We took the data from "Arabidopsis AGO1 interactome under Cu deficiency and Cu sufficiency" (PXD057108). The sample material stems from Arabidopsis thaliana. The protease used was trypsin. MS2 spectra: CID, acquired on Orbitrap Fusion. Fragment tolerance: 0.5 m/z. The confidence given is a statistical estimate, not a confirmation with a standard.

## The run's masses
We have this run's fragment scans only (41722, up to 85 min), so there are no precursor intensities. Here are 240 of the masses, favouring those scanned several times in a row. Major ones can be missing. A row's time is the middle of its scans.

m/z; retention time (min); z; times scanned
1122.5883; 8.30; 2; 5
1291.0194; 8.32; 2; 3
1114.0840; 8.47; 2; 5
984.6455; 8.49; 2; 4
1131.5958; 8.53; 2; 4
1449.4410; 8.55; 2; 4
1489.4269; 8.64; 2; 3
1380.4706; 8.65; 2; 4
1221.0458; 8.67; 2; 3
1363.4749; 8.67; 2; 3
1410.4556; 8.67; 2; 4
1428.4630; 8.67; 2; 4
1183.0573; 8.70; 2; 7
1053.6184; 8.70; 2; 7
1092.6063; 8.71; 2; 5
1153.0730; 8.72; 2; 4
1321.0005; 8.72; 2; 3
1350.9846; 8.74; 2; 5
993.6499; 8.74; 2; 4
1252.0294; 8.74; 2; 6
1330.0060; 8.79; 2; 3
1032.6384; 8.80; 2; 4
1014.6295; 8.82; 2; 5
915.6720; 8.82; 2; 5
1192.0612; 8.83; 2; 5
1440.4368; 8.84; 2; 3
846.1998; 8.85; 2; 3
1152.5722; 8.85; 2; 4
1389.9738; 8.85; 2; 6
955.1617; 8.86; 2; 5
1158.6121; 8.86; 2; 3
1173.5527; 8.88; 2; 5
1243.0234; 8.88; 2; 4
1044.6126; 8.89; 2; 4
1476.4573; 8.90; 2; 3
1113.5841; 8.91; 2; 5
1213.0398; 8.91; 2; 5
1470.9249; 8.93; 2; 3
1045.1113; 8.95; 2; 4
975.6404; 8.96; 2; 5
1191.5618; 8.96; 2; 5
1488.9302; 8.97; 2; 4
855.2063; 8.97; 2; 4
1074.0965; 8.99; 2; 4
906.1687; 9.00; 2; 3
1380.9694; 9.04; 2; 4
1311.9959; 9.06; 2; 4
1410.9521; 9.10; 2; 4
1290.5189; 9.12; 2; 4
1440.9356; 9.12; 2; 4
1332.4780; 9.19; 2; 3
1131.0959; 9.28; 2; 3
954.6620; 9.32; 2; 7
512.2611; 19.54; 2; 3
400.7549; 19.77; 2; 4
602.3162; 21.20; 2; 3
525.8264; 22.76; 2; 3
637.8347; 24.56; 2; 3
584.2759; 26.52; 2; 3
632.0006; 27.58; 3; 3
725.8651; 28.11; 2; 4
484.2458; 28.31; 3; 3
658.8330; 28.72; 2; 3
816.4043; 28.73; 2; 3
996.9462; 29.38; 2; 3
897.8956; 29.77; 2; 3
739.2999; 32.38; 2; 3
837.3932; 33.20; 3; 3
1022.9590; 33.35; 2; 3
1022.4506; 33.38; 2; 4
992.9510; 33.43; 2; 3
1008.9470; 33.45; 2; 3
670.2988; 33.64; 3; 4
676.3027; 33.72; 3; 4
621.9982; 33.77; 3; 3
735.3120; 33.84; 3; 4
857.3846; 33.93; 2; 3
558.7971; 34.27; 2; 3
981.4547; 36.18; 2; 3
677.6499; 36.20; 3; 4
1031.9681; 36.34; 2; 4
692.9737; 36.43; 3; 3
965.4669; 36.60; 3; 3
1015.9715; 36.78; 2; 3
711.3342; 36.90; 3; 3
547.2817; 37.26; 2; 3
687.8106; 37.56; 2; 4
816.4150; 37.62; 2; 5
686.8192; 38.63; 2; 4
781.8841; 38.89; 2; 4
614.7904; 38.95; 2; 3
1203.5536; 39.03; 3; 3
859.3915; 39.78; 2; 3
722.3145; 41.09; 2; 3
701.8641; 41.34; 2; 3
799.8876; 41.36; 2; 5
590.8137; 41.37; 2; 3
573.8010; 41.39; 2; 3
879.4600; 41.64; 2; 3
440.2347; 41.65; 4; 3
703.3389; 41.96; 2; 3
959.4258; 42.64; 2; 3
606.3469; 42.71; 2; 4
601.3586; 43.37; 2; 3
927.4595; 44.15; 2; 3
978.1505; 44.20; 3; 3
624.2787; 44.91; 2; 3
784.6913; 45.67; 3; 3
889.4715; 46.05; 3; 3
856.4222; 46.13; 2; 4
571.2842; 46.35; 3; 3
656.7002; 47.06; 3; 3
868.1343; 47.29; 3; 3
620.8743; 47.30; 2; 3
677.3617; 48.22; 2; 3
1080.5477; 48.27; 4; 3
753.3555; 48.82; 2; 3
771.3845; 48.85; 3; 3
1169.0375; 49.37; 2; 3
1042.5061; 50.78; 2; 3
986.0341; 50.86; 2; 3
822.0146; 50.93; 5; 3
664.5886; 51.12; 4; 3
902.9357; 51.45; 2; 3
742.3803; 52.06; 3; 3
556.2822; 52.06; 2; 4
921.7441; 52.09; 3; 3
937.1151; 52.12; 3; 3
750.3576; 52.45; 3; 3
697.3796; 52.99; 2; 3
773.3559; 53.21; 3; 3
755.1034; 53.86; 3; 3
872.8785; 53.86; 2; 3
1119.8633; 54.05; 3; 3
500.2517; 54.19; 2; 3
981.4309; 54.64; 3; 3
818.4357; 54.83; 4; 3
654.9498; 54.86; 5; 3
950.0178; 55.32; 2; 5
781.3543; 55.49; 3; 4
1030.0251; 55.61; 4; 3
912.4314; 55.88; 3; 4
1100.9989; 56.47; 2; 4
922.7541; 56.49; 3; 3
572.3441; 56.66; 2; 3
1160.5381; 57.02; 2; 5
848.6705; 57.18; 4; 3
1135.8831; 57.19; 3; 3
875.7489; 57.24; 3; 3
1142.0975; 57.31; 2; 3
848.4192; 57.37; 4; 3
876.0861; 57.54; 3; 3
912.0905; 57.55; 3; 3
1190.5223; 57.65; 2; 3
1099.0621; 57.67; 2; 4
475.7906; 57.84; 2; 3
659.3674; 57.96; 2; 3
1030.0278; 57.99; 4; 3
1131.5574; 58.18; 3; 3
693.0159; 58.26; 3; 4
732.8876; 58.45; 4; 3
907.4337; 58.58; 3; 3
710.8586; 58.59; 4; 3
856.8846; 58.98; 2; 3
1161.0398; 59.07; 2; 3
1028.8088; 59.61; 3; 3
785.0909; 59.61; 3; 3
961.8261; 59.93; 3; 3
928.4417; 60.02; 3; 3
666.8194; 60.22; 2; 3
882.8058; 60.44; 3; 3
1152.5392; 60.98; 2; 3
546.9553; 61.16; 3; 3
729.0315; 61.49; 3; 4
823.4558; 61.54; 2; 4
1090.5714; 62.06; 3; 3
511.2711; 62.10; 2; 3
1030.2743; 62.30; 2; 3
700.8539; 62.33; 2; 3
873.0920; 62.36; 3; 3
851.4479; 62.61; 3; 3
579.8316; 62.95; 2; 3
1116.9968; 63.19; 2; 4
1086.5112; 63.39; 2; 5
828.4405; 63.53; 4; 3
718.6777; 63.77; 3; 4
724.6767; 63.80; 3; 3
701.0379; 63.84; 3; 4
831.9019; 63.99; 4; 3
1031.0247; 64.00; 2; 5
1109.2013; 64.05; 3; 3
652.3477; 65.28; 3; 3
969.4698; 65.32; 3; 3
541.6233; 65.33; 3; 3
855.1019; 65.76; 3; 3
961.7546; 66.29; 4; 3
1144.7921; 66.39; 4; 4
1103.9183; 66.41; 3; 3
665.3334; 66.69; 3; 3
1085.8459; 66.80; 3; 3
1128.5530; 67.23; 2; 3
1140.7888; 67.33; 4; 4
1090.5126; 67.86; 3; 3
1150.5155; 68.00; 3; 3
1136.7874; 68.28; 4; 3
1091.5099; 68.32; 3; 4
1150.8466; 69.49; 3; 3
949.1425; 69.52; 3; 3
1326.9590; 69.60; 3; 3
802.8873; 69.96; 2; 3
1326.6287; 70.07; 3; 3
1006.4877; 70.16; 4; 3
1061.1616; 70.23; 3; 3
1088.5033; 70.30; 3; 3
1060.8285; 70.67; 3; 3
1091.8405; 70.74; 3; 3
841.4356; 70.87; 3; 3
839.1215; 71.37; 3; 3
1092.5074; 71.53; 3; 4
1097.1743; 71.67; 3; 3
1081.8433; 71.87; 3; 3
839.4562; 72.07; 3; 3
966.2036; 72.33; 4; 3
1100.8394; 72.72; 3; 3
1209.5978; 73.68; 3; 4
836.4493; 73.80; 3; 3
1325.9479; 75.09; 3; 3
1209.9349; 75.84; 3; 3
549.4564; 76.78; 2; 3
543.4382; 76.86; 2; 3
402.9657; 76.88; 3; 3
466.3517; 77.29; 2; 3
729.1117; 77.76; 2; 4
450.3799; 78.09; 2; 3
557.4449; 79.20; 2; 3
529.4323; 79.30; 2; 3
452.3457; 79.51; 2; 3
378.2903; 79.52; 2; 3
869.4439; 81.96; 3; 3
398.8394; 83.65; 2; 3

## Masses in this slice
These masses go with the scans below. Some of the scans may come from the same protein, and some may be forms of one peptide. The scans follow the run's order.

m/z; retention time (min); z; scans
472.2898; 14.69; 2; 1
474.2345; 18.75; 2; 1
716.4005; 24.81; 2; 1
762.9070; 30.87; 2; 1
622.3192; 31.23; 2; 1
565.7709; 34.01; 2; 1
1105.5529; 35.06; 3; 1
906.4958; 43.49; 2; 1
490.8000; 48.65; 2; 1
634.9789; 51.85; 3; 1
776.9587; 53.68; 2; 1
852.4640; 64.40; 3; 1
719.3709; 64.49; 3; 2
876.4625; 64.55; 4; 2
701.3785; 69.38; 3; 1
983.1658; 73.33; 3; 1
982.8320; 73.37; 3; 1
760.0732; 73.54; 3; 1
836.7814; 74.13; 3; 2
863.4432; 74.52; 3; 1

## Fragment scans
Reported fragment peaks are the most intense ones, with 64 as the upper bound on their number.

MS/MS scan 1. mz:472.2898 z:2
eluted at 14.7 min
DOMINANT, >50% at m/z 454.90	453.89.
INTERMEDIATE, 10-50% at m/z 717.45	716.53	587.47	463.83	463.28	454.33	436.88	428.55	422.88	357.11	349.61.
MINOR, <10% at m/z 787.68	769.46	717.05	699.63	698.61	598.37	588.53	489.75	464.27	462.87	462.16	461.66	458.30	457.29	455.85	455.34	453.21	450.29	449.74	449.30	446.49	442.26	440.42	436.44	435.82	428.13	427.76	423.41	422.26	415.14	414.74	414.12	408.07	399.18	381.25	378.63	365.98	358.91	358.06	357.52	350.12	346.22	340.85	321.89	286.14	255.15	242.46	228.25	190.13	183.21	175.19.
Fragment ions:
ion	m/z
y1+	175.19
y3+	346.22
y5+	587.47
y6+	716.53
y6++	358.91
y7++	422.88
b2+	228.25
b5+	598.37
b7+	769.46
y4-NH3+	457.29
b3+ or b6++	357.11
parent-H2O++	463.28
y5+ isotope	588.53
Likeliest peptide: VKEIKNGR (prob. 50%); or VKELKNGR (prob. 50%)
Mass alone cannot separate the I and L versions.

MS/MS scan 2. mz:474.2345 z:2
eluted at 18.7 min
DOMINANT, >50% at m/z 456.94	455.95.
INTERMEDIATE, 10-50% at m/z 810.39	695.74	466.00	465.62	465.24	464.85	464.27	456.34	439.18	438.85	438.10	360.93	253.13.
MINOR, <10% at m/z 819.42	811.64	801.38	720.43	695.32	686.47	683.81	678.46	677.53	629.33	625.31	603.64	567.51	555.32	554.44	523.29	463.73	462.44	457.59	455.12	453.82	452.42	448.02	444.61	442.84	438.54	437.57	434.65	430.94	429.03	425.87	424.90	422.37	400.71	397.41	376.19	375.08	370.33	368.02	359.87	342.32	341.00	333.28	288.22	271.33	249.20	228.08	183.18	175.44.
Fragment ions:
ion	m/z
y6+	695.32
y7+	810.39
b2+	253.13
b4+	438.10
b7+	801.38
parent-H2O++	465.24
Likeliest peptide: HDQGLYSK (prob. 99%)

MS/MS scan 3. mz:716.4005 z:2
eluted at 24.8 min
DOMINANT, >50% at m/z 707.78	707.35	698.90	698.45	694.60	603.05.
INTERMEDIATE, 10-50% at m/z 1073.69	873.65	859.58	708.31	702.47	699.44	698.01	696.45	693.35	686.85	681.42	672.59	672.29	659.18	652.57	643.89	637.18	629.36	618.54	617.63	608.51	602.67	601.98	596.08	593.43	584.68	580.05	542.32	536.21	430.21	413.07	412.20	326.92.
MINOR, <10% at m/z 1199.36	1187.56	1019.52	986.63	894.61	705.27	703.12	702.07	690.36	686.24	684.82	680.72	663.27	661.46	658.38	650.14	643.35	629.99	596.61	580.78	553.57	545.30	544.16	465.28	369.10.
Fragment ions:
ion	m/z
y5+	602.67
y7+	859.58
y8+	1019.52
y10++	617.63
b9+	1073.69
a5+	545.30
parent-H2O++	707.35
Likeliest peptide: TPTIC[Carbamidomethyl]KEKDIVK (prob. 95%)

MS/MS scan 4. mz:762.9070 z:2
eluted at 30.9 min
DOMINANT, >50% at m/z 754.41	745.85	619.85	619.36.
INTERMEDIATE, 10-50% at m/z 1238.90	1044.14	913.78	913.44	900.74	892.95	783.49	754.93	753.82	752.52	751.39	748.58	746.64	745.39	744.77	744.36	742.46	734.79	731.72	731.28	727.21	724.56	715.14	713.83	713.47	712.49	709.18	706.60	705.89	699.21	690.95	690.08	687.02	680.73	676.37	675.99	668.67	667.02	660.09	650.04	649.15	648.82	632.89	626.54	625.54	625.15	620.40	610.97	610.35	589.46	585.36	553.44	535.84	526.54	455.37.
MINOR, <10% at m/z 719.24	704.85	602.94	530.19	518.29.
Fragment ions:
ion	m/z
y6+	625.54
y7+	712.49
y8+	783.49
y12++	619.36
b7+	742.46
a6+	585.36
y13++ or b14++	675.99
parent-H2O++	753.82
y6+ isotope	626.54
y7+ isotope	713.47
Likeliest peptide: SSLPEVEASPPAGKR (prob. 90%)

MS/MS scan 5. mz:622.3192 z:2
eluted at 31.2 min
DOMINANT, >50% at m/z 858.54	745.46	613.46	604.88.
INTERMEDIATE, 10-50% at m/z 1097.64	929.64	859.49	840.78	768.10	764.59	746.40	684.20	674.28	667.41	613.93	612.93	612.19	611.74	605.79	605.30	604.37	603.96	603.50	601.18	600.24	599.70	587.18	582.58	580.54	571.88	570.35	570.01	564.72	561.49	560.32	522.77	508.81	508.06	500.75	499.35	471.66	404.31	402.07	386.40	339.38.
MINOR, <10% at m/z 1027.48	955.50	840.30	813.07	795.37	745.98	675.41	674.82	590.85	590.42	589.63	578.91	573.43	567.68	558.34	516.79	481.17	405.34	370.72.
Fragment ions:
ion	m/z
y4+	404.31
y6+	560.32
y7+	674.28
y8+	745.46
y9+	858.54
y10+	929.64
b6+	499.35
b7+	570.35
b11+	955.50
b13+	1097.64
b8-NH3+	667.41
parent-H2O++	613.46
y6+ isotope	561.49
y9+ isotope	859.49
Likeliest peptide: GGEAAIANGVDAAK (prob. 99%)

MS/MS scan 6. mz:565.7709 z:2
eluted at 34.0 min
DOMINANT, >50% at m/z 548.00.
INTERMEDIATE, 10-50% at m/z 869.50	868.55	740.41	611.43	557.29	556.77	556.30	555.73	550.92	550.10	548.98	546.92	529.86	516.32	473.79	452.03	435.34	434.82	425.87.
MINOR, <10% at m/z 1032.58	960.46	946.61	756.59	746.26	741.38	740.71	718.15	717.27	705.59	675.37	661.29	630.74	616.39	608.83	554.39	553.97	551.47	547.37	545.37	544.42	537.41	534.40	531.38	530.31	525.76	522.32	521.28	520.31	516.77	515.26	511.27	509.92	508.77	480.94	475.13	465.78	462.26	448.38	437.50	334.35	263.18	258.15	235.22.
Fragment ions:
ion	m/z
y3+	448.38
y4+	611.43
y5+	740.41
y6+	868.55
y6++	434.82
y7++	516.32
b2+	263.18
b4+	520.31
y6-H2O++	425.87
a2+	235.22
parent-H2O++	556.77
y6+ isotope	869.50
Likeliest peptide: VYQEYC[Carbamidomethyl]IR (prob. 95%)

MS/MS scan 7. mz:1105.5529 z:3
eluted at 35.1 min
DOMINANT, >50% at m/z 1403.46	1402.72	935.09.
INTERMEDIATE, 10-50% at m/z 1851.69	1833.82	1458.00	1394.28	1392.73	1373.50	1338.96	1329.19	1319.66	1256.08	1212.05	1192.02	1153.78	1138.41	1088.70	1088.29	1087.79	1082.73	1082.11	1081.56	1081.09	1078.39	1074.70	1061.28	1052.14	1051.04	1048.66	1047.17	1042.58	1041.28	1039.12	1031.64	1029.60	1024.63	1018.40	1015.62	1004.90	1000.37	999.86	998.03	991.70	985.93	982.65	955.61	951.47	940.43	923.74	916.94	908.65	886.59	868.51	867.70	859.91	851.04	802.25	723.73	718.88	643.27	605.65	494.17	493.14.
Fragment ions:
ion	m/z
y7+	886.59
y16++	940.43
y17++	1004.90
y19++	1081.56
y21++	1212.05
y22+++	851.04
y29+++	1048.66
b12+	1024.63
b13+	1153.78
b28++	1392.73
b19++ or y7-H2O+	868.51
y11-NH3+ or b27-H2O++	1319.66
Likeliest peptide: GGGLAGVGPVKMEPGQVSNDQQHGQVQQQQQK (prob. 90%)

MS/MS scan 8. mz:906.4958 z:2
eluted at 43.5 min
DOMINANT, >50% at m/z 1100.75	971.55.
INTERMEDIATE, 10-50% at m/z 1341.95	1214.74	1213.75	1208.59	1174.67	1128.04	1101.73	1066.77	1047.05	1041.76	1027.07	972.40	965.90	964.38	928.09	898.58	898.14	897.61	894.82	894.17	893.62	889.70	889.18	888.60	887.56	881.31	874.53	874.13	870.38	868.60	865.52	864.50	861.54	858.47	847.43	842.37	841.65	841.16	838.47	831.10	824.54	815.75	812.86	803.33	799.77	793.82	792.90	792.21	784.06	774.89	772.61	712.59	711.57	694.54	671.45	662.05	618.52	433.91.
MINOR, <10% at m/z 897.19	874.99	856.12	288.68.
Fragment ions:
ion	m/z
y5+	618.52
y7+	874.53
y8+	971.55
y9+	1100.75
y10+	1213.75
y11+	1341.95
y14++	792.90
b7+	712.59
b8+	841.65
b10+	1066.77
b7-H2O+	694.54
b8-NH3+	824.54
parent-H2O++	897.61
y8+ isotope	972.40
y9+ isotope	1101.73
y10+ isotope	1214.74
Likeliest peptide: NLGSVKLEPQQIQAMR (prob. 99%)

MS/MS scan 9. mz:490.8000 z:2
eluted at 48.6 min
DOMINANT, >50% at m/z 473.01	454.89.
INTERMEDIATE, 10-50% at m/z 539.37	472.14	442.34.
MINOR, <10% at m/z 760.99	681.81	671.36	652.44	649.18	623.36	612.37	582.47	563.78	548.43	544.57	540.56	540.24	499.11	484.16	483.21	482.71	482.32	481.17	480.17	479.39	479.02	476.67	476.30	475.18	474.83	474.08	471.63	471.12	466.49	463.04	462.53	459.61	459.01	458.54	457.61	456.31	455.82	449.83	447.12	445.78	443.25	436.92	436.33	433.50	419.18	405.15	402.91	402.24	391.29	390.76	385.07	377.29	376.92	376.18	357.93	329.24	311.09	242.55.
Fragment ions:
ion	m/z
y4+ or b4+	442.34
y5+ or b5+	539.37
Likeliest peptide: SLQIPLPGR (prob. 90%)

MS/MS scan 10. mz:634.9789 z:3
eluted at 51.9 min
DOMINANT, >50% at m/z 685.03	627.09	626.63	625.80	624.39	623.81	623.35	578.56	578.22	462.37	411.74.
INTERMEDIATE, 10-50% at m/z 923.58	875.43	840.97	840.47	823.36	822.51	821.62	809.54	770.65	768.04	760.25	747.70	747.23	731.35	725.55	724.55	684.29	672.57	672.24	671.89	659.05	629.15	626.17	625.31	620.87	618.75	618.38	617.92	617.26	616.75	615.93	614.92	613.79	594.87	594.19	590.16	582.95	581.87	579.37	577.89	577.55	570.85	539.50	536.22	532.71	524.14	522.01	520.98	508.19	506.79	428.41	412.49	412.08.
Fragment ions:
ion	m/z
y5+	578.22
y6+	725.55
y7+	822.51
y10++	577.89
y12++	684.29
y14++	809.54
b5+	536.22
b11++	590.16
b15++	821.62
parent-H2O+++	629.15
Likeliest peptide: EGVSYNVGKFPFMANSR (prob. 99%)

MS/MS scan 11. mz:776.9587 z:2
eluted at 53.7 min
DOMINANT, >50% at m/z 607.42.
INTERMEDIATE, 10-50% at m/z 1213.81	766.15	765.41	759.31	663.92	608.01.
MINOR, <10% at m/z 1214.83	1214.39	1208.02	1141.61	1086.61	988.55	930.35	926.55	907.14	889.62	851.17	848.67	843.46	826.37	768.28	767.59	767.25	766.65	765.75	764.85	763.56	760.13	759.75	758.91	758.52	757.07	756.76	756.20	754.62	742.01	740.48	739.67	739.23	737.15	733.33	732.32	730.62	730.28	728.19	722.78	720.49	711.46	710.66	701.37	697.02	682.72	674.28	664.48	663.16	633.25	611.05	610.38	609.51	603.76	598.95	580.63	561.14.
Fragment ions:
ion	m/z
y9+	889.62
y10+	988.55
y12+	1213.81
y12++	607.42
y13++	663.92
b6+	664.48
Likeliest peptide: LLIPQVSQLGSAAQK (prob. 99%)

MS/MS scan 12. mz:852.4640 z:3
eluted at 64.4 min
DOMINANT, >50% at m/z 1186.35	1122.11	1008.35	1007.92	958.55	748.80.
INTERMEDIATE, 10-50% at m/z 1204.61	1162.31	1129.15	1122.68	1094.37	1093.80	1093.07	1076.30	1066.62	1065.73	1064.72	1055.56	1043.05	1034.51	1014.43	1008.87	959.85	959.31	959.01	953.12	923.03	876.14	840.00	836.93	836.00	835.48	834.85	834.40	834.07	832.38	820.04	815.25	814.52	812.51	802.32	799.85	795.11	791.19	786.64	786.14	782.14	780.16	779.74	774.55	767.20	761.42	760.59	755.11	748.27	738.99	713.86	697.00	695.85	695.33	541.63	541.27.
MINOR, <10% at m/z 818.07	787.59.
Fragment ions:
ion	m/z
y17++	923.03
y18++	958.55
y19++	1008.35
y20++	1064.72
y21++	1093.07
y23++	1186.35
b6+	541.27
Likeliest peptide: ALDAGIVAQAALDVFTKEPPAKDSK (prob. 90%)

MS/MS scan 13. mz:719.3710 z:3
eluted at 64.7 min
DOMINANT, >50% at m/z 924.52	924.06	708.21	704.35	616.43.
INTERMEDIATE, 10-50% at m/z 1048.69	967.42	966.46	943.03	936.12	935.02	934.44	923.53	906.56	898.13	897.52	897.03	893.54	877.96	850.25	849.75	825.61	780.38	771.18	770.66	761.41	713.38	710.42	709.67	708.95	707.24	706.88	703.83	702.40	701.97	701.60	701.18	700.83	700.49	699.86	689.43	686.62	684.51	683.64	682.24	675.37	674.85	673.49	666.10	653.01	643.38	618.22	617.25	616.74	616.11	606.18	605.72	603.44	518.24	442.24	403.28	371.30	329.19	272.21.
Fragment ions:
ion	m/z
y2+	272.21
y3+	403.28
y4+	518.24
y6+	780.38
y7+	893.54
b13++	770.66
b16++	943.03
b7-H2O+ or b13-H2O++	761.41
Likeliest peptide: IKYESGTLEELLYVDMPR (prob. 90%)

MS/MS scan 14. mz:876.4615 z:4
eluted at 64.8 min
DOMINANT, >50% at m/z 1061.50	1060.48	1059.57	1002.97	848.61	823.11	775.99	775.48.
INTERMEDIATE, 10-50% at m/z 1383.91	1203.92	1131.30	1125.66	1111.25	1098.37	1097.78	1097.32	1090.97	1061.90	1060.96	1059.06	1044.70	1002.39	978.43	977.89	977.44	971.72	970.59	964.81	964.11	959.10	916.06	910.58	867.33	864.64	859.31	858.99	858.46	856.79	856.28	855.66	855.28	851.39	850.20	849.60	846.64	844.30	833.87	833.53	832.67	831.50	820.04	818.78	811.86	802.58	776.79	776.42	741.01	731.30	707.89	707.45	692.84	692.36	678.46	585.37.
Fragment ions:
ion	m/z
y8+	855.66
y9+	970.59
y10+	1098.37
y11++	585.37
y21++	1060.96
y21+++	707.45
y27+++	964.11
y28+++	1002.39
y30+++	1059.06
b12++	692.36
b16++	846.64
b18++	977.89
b21++	1111.25
b23+++	802.58
b26+++	916.06
b27+++	959.10
y9+ isotope	971.72
Likeliest peptide: ITNGLDFEDKLHPGGPFDPLGLAKDPEQGALLK (prob. 99%)

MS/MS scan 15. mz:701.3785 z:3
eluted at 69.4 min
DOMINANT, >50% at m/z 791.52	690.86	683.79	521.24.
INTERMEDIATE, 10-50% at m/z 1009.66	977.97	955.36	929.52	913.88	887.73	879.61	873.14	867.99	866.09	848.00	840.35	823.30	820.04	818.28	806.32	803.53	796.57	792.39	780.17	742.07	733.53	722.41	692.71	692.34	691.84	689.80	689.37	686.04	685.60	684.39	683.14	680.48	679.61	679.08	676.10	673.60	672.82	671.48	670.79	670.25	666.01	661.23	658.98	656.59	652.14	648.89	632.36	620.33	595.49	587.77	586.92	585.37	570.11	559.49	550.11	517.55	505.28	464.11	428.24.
Fragment ions:
ion	m/z
y4+	464.11
y5+	521.24
y6+	620.33
y11++	595.49
b13++	685.60
b14++	742.07
b15++	791.52
b16++	820.04
Likeliest peptide: DAGVTIKEVDEVLLVGGMTR (prob. 90%)

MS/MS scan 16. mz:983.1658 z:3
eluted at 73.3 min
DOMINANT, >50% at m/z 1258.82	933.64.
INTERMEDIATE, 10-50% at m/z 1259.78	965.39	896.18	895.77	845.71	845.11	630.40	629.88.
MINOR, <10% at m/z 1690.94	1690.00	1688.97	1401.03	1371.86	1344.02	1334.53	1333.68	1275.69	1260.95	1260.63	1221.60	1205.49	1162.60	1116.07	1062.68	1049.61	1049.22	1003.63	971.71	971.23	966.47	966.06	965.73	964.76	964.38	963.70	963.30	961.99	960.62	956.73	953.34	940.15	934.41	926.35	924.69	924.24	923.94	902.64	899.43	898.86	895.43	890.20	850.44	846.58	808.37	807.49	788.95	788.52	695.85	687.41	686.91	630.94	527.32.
Fragment ions:
ion	m/z
y9+	933.64
y10+	1062.68
y12+	1258.82
y12++	629.88
y13+	1371.86
y16++	807.49
y20++	1049.22
b5+	527.32
b6+	687.41
b7+	850.44
b8+	963.70
b11+	1333.68
b14++	788.52
b15+	1688.97
b15++	845.11
y12+ isotope	1259.78
b11+ isotope	1334.53
b15+ isotope	1690.00
Likeliest peptide: EGQVLC[Carbamidomethyl]YIEQLGGQIPVESDVSGEIVK via the M+1 peak (prob. 85%)

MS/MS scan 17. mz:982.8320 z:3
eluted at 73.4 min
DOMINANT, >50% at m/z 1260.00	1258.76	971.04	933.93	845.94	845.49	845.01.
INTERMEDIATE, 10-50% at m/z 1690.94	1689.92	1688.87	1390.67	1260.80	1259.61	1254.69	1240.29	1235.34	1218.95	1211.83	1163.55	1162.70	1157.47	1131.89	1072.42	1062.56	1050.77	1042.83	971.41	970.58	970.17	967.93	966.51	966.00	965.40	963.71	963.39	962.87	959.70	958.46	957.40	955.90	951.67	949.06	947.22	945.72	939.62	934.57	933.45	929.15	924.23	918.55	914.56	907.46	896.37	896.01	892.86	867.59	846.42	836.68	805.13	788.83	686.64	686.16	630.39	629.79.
Fragment ions:
ion	m/z
y9+	933.45
y10+	1062.56
y12+	1258.76
y12++	629.79
y13++	686.64
b8+	963.39
b12+	1390.67
b14++	788.83
b15+	1688.87
b15++	845.01
y12+ isotope	1259.61
Likeliest peptide: EGQVLC[Carbamidomethyl]YIEQLGGQIPVESDVSGEIVK (prob. 90%)

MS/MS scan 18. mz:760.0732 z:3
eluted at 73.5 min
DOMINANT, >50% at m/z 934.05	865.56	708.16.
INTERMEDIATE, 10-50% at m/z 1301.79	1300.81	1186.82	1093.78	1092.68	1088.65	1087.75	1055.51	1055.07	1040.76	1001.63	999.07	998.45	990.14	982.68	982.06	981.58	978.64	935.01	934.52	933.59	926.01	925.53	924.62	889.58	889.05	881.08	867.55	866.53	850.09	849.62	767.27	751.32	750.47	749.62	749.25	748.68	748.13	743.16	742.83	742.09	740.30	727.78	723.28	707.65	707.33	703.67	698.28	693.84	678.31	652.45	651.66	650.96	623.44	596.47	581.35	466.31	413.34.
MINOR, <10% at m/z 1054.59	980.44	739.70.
Fragment ions:
ion	m/z
y4+	466.31
y5+	581.35
y6+	652.45
y8+	865.56
y9+	978.64
y10+	1092.68
y11++	596.47
y13++	727.78
y17++	933.59
y18++	998.45
y19++	1054.59
b4+	413.34
b6+	623.44
b9+	924.62
b10+	1087.75
b11+	1186.82
b12+	1300.81
b12++	650.96
b13++	707.33
b16++	849.62
b14-H2O++	748.13
y8+ isotope	866.53
b10+ isotope	1088.65
y10+ isotope	1093.78
Likeliest peptide: GIIEPISDVYVNLVNADFTAK (prob. 99%)

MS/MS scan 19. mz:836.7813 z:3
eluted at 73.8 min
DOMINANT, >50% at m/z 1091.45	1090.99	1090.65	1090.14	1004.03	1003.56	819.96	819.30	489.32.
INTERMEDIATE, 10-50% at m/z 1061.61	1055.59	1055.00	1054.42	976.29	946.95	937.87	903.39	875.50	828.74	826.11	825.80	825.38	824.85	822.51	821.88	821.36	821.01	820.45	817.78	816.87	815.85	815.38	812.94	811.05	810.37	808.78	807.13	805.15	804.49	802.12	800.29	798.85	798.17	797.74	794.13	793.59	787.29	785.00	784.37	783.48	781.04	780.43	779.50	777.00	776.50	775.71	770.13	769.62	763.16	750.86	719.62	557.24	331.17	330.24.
Fragment ions: none made
Likeliest peptide: no reliable match

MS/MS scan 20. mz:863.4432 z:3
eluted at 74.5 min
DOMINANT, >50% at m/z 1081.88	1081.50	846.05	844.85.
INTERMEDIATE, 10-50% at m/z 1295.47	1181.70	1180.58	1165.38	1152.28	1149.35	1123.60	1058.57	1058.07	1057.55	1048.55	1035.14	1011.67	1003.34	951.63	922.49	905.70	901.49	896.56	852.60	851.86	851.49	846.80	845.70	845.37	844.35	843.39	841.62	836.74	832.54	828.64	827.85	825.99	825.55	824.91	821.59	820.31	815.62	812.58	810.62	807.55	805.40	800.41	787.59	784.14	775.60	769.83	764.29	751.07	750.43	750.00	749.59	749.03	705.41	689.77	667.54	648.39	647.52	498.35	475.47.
Fragment ions:
ion	m/z
y6+	705.41
y9+	1081.50
y11++	647.52
b10+	1123.60
b12++	648.39
b19++	1057.55
b19-H2O++	1048.55
y10+ or b11+	1180.58
Likeliest peptide: PDKNIVEDVIGDLVDNFTETVQK (prob. 90%)

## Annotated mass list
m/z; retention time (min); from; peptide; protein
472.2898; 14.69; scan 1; VKEIKNGR (I or L uncertain); LHCB5 (or a close relative)
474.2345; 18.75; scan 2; HDQGLYSK; CID11
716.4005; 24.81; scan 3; TPTIC[Carbamidomethyl]KEKDIVK; BLP1
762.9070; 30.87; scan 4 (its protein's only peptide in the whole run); SSLPEVEASPPAGKR; Dynein light chain (A0A7G2EYE7) (rests on one peptide)
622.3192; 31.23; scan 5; GGEAAIANGVDAAK; SDJ2
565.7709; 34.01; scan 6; VYQEYC[Carbamidomethyl]IR; SDJ2
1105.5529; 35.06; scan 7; GGGLAGVGPVKMEPGQVSNDQQHGQVQQQQQK; SEU
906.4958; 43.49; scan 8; NLGSVKLEPQQIQAMR; SEU
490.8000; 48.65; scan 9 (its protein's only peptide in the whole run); SLQIPLPGR; LysM domain-containing protein (A0A5S9Y2G4) (rests on one peptide)
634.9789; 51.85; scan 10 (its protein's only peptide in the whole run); EGVSYNVGKFPFMANSR; LPD2 (rests on one peptide)
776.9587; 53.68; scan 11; LLIPQVSQLGSAAQK; SEU
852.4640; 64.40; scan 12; ALDAGIVAQAALDVFTKEPPAKDSK; PGDH1
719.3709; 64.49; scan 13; IKYESGTLEELLYVDMPR; SEU
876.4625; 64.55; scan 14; ITNGLDFEDKLHPGGPFDPLGLAKDPEQGALLK; LHCB5
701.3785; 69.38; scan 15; DAGVTIKEVDEVLLVGGMTR; HSP70-9
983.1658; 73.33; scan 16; EGQVLC[Carbamidomethyl]YIEQLGGQIPVESDVSGEIVK via the M+1 peak; BLP1
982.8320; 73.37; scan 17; EGQVLC[Carbamidomethyl]YIEQLGGQIPVESDVSGEIVK; BLP1
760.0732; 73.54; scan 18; GIIEPISDVYVNLVNADFTAK; PGDH1
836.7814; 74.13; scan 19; not assigned; -
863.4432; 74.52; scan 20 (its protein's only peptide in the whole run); PDKNIVEDVIGDLVDNFTETVQK; RTNLB8 (rests on one peptide)

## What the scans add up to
- Scans 1 and 14: 2 peptides of Chlorophyll a-b binding protein CP26, chloroplastic (LHCB5, Q9XF89). These scans cover residues 190-230 of its 280 residues. 1 of the peptides could also come from a close relative.
- Scans 3, 16 and 17: 2 peptides of Is a member of the PF|00364 Biotin-requiring enzymes family (BLP1, Q8VZ68). These scans cover residues 207-245 of its 274 residues.
- Scans 5 and 6: 2 peptides of Chaperone DnaJ-domain superfamily protein (SDJ2, A0A1P8B2U5). These scans cover residues 226-233 and 275-288 of its 355 residues.
- Scans 7, 8, 11 and 13: 4 peptides of Transcriptional corepressor SEUSS (SEU, Q8W234). These scans cover residues 160-191, 195-210, 391-408 and 469-483 of its 877 residues.
- Scans 12 and 18: 2 peptides of D-3-phosphoglycerate dehydrogenase 1, chloroplastic (PGDH1, O49485). These scans cover residues 303-327 and 437-457 of its 603 residues.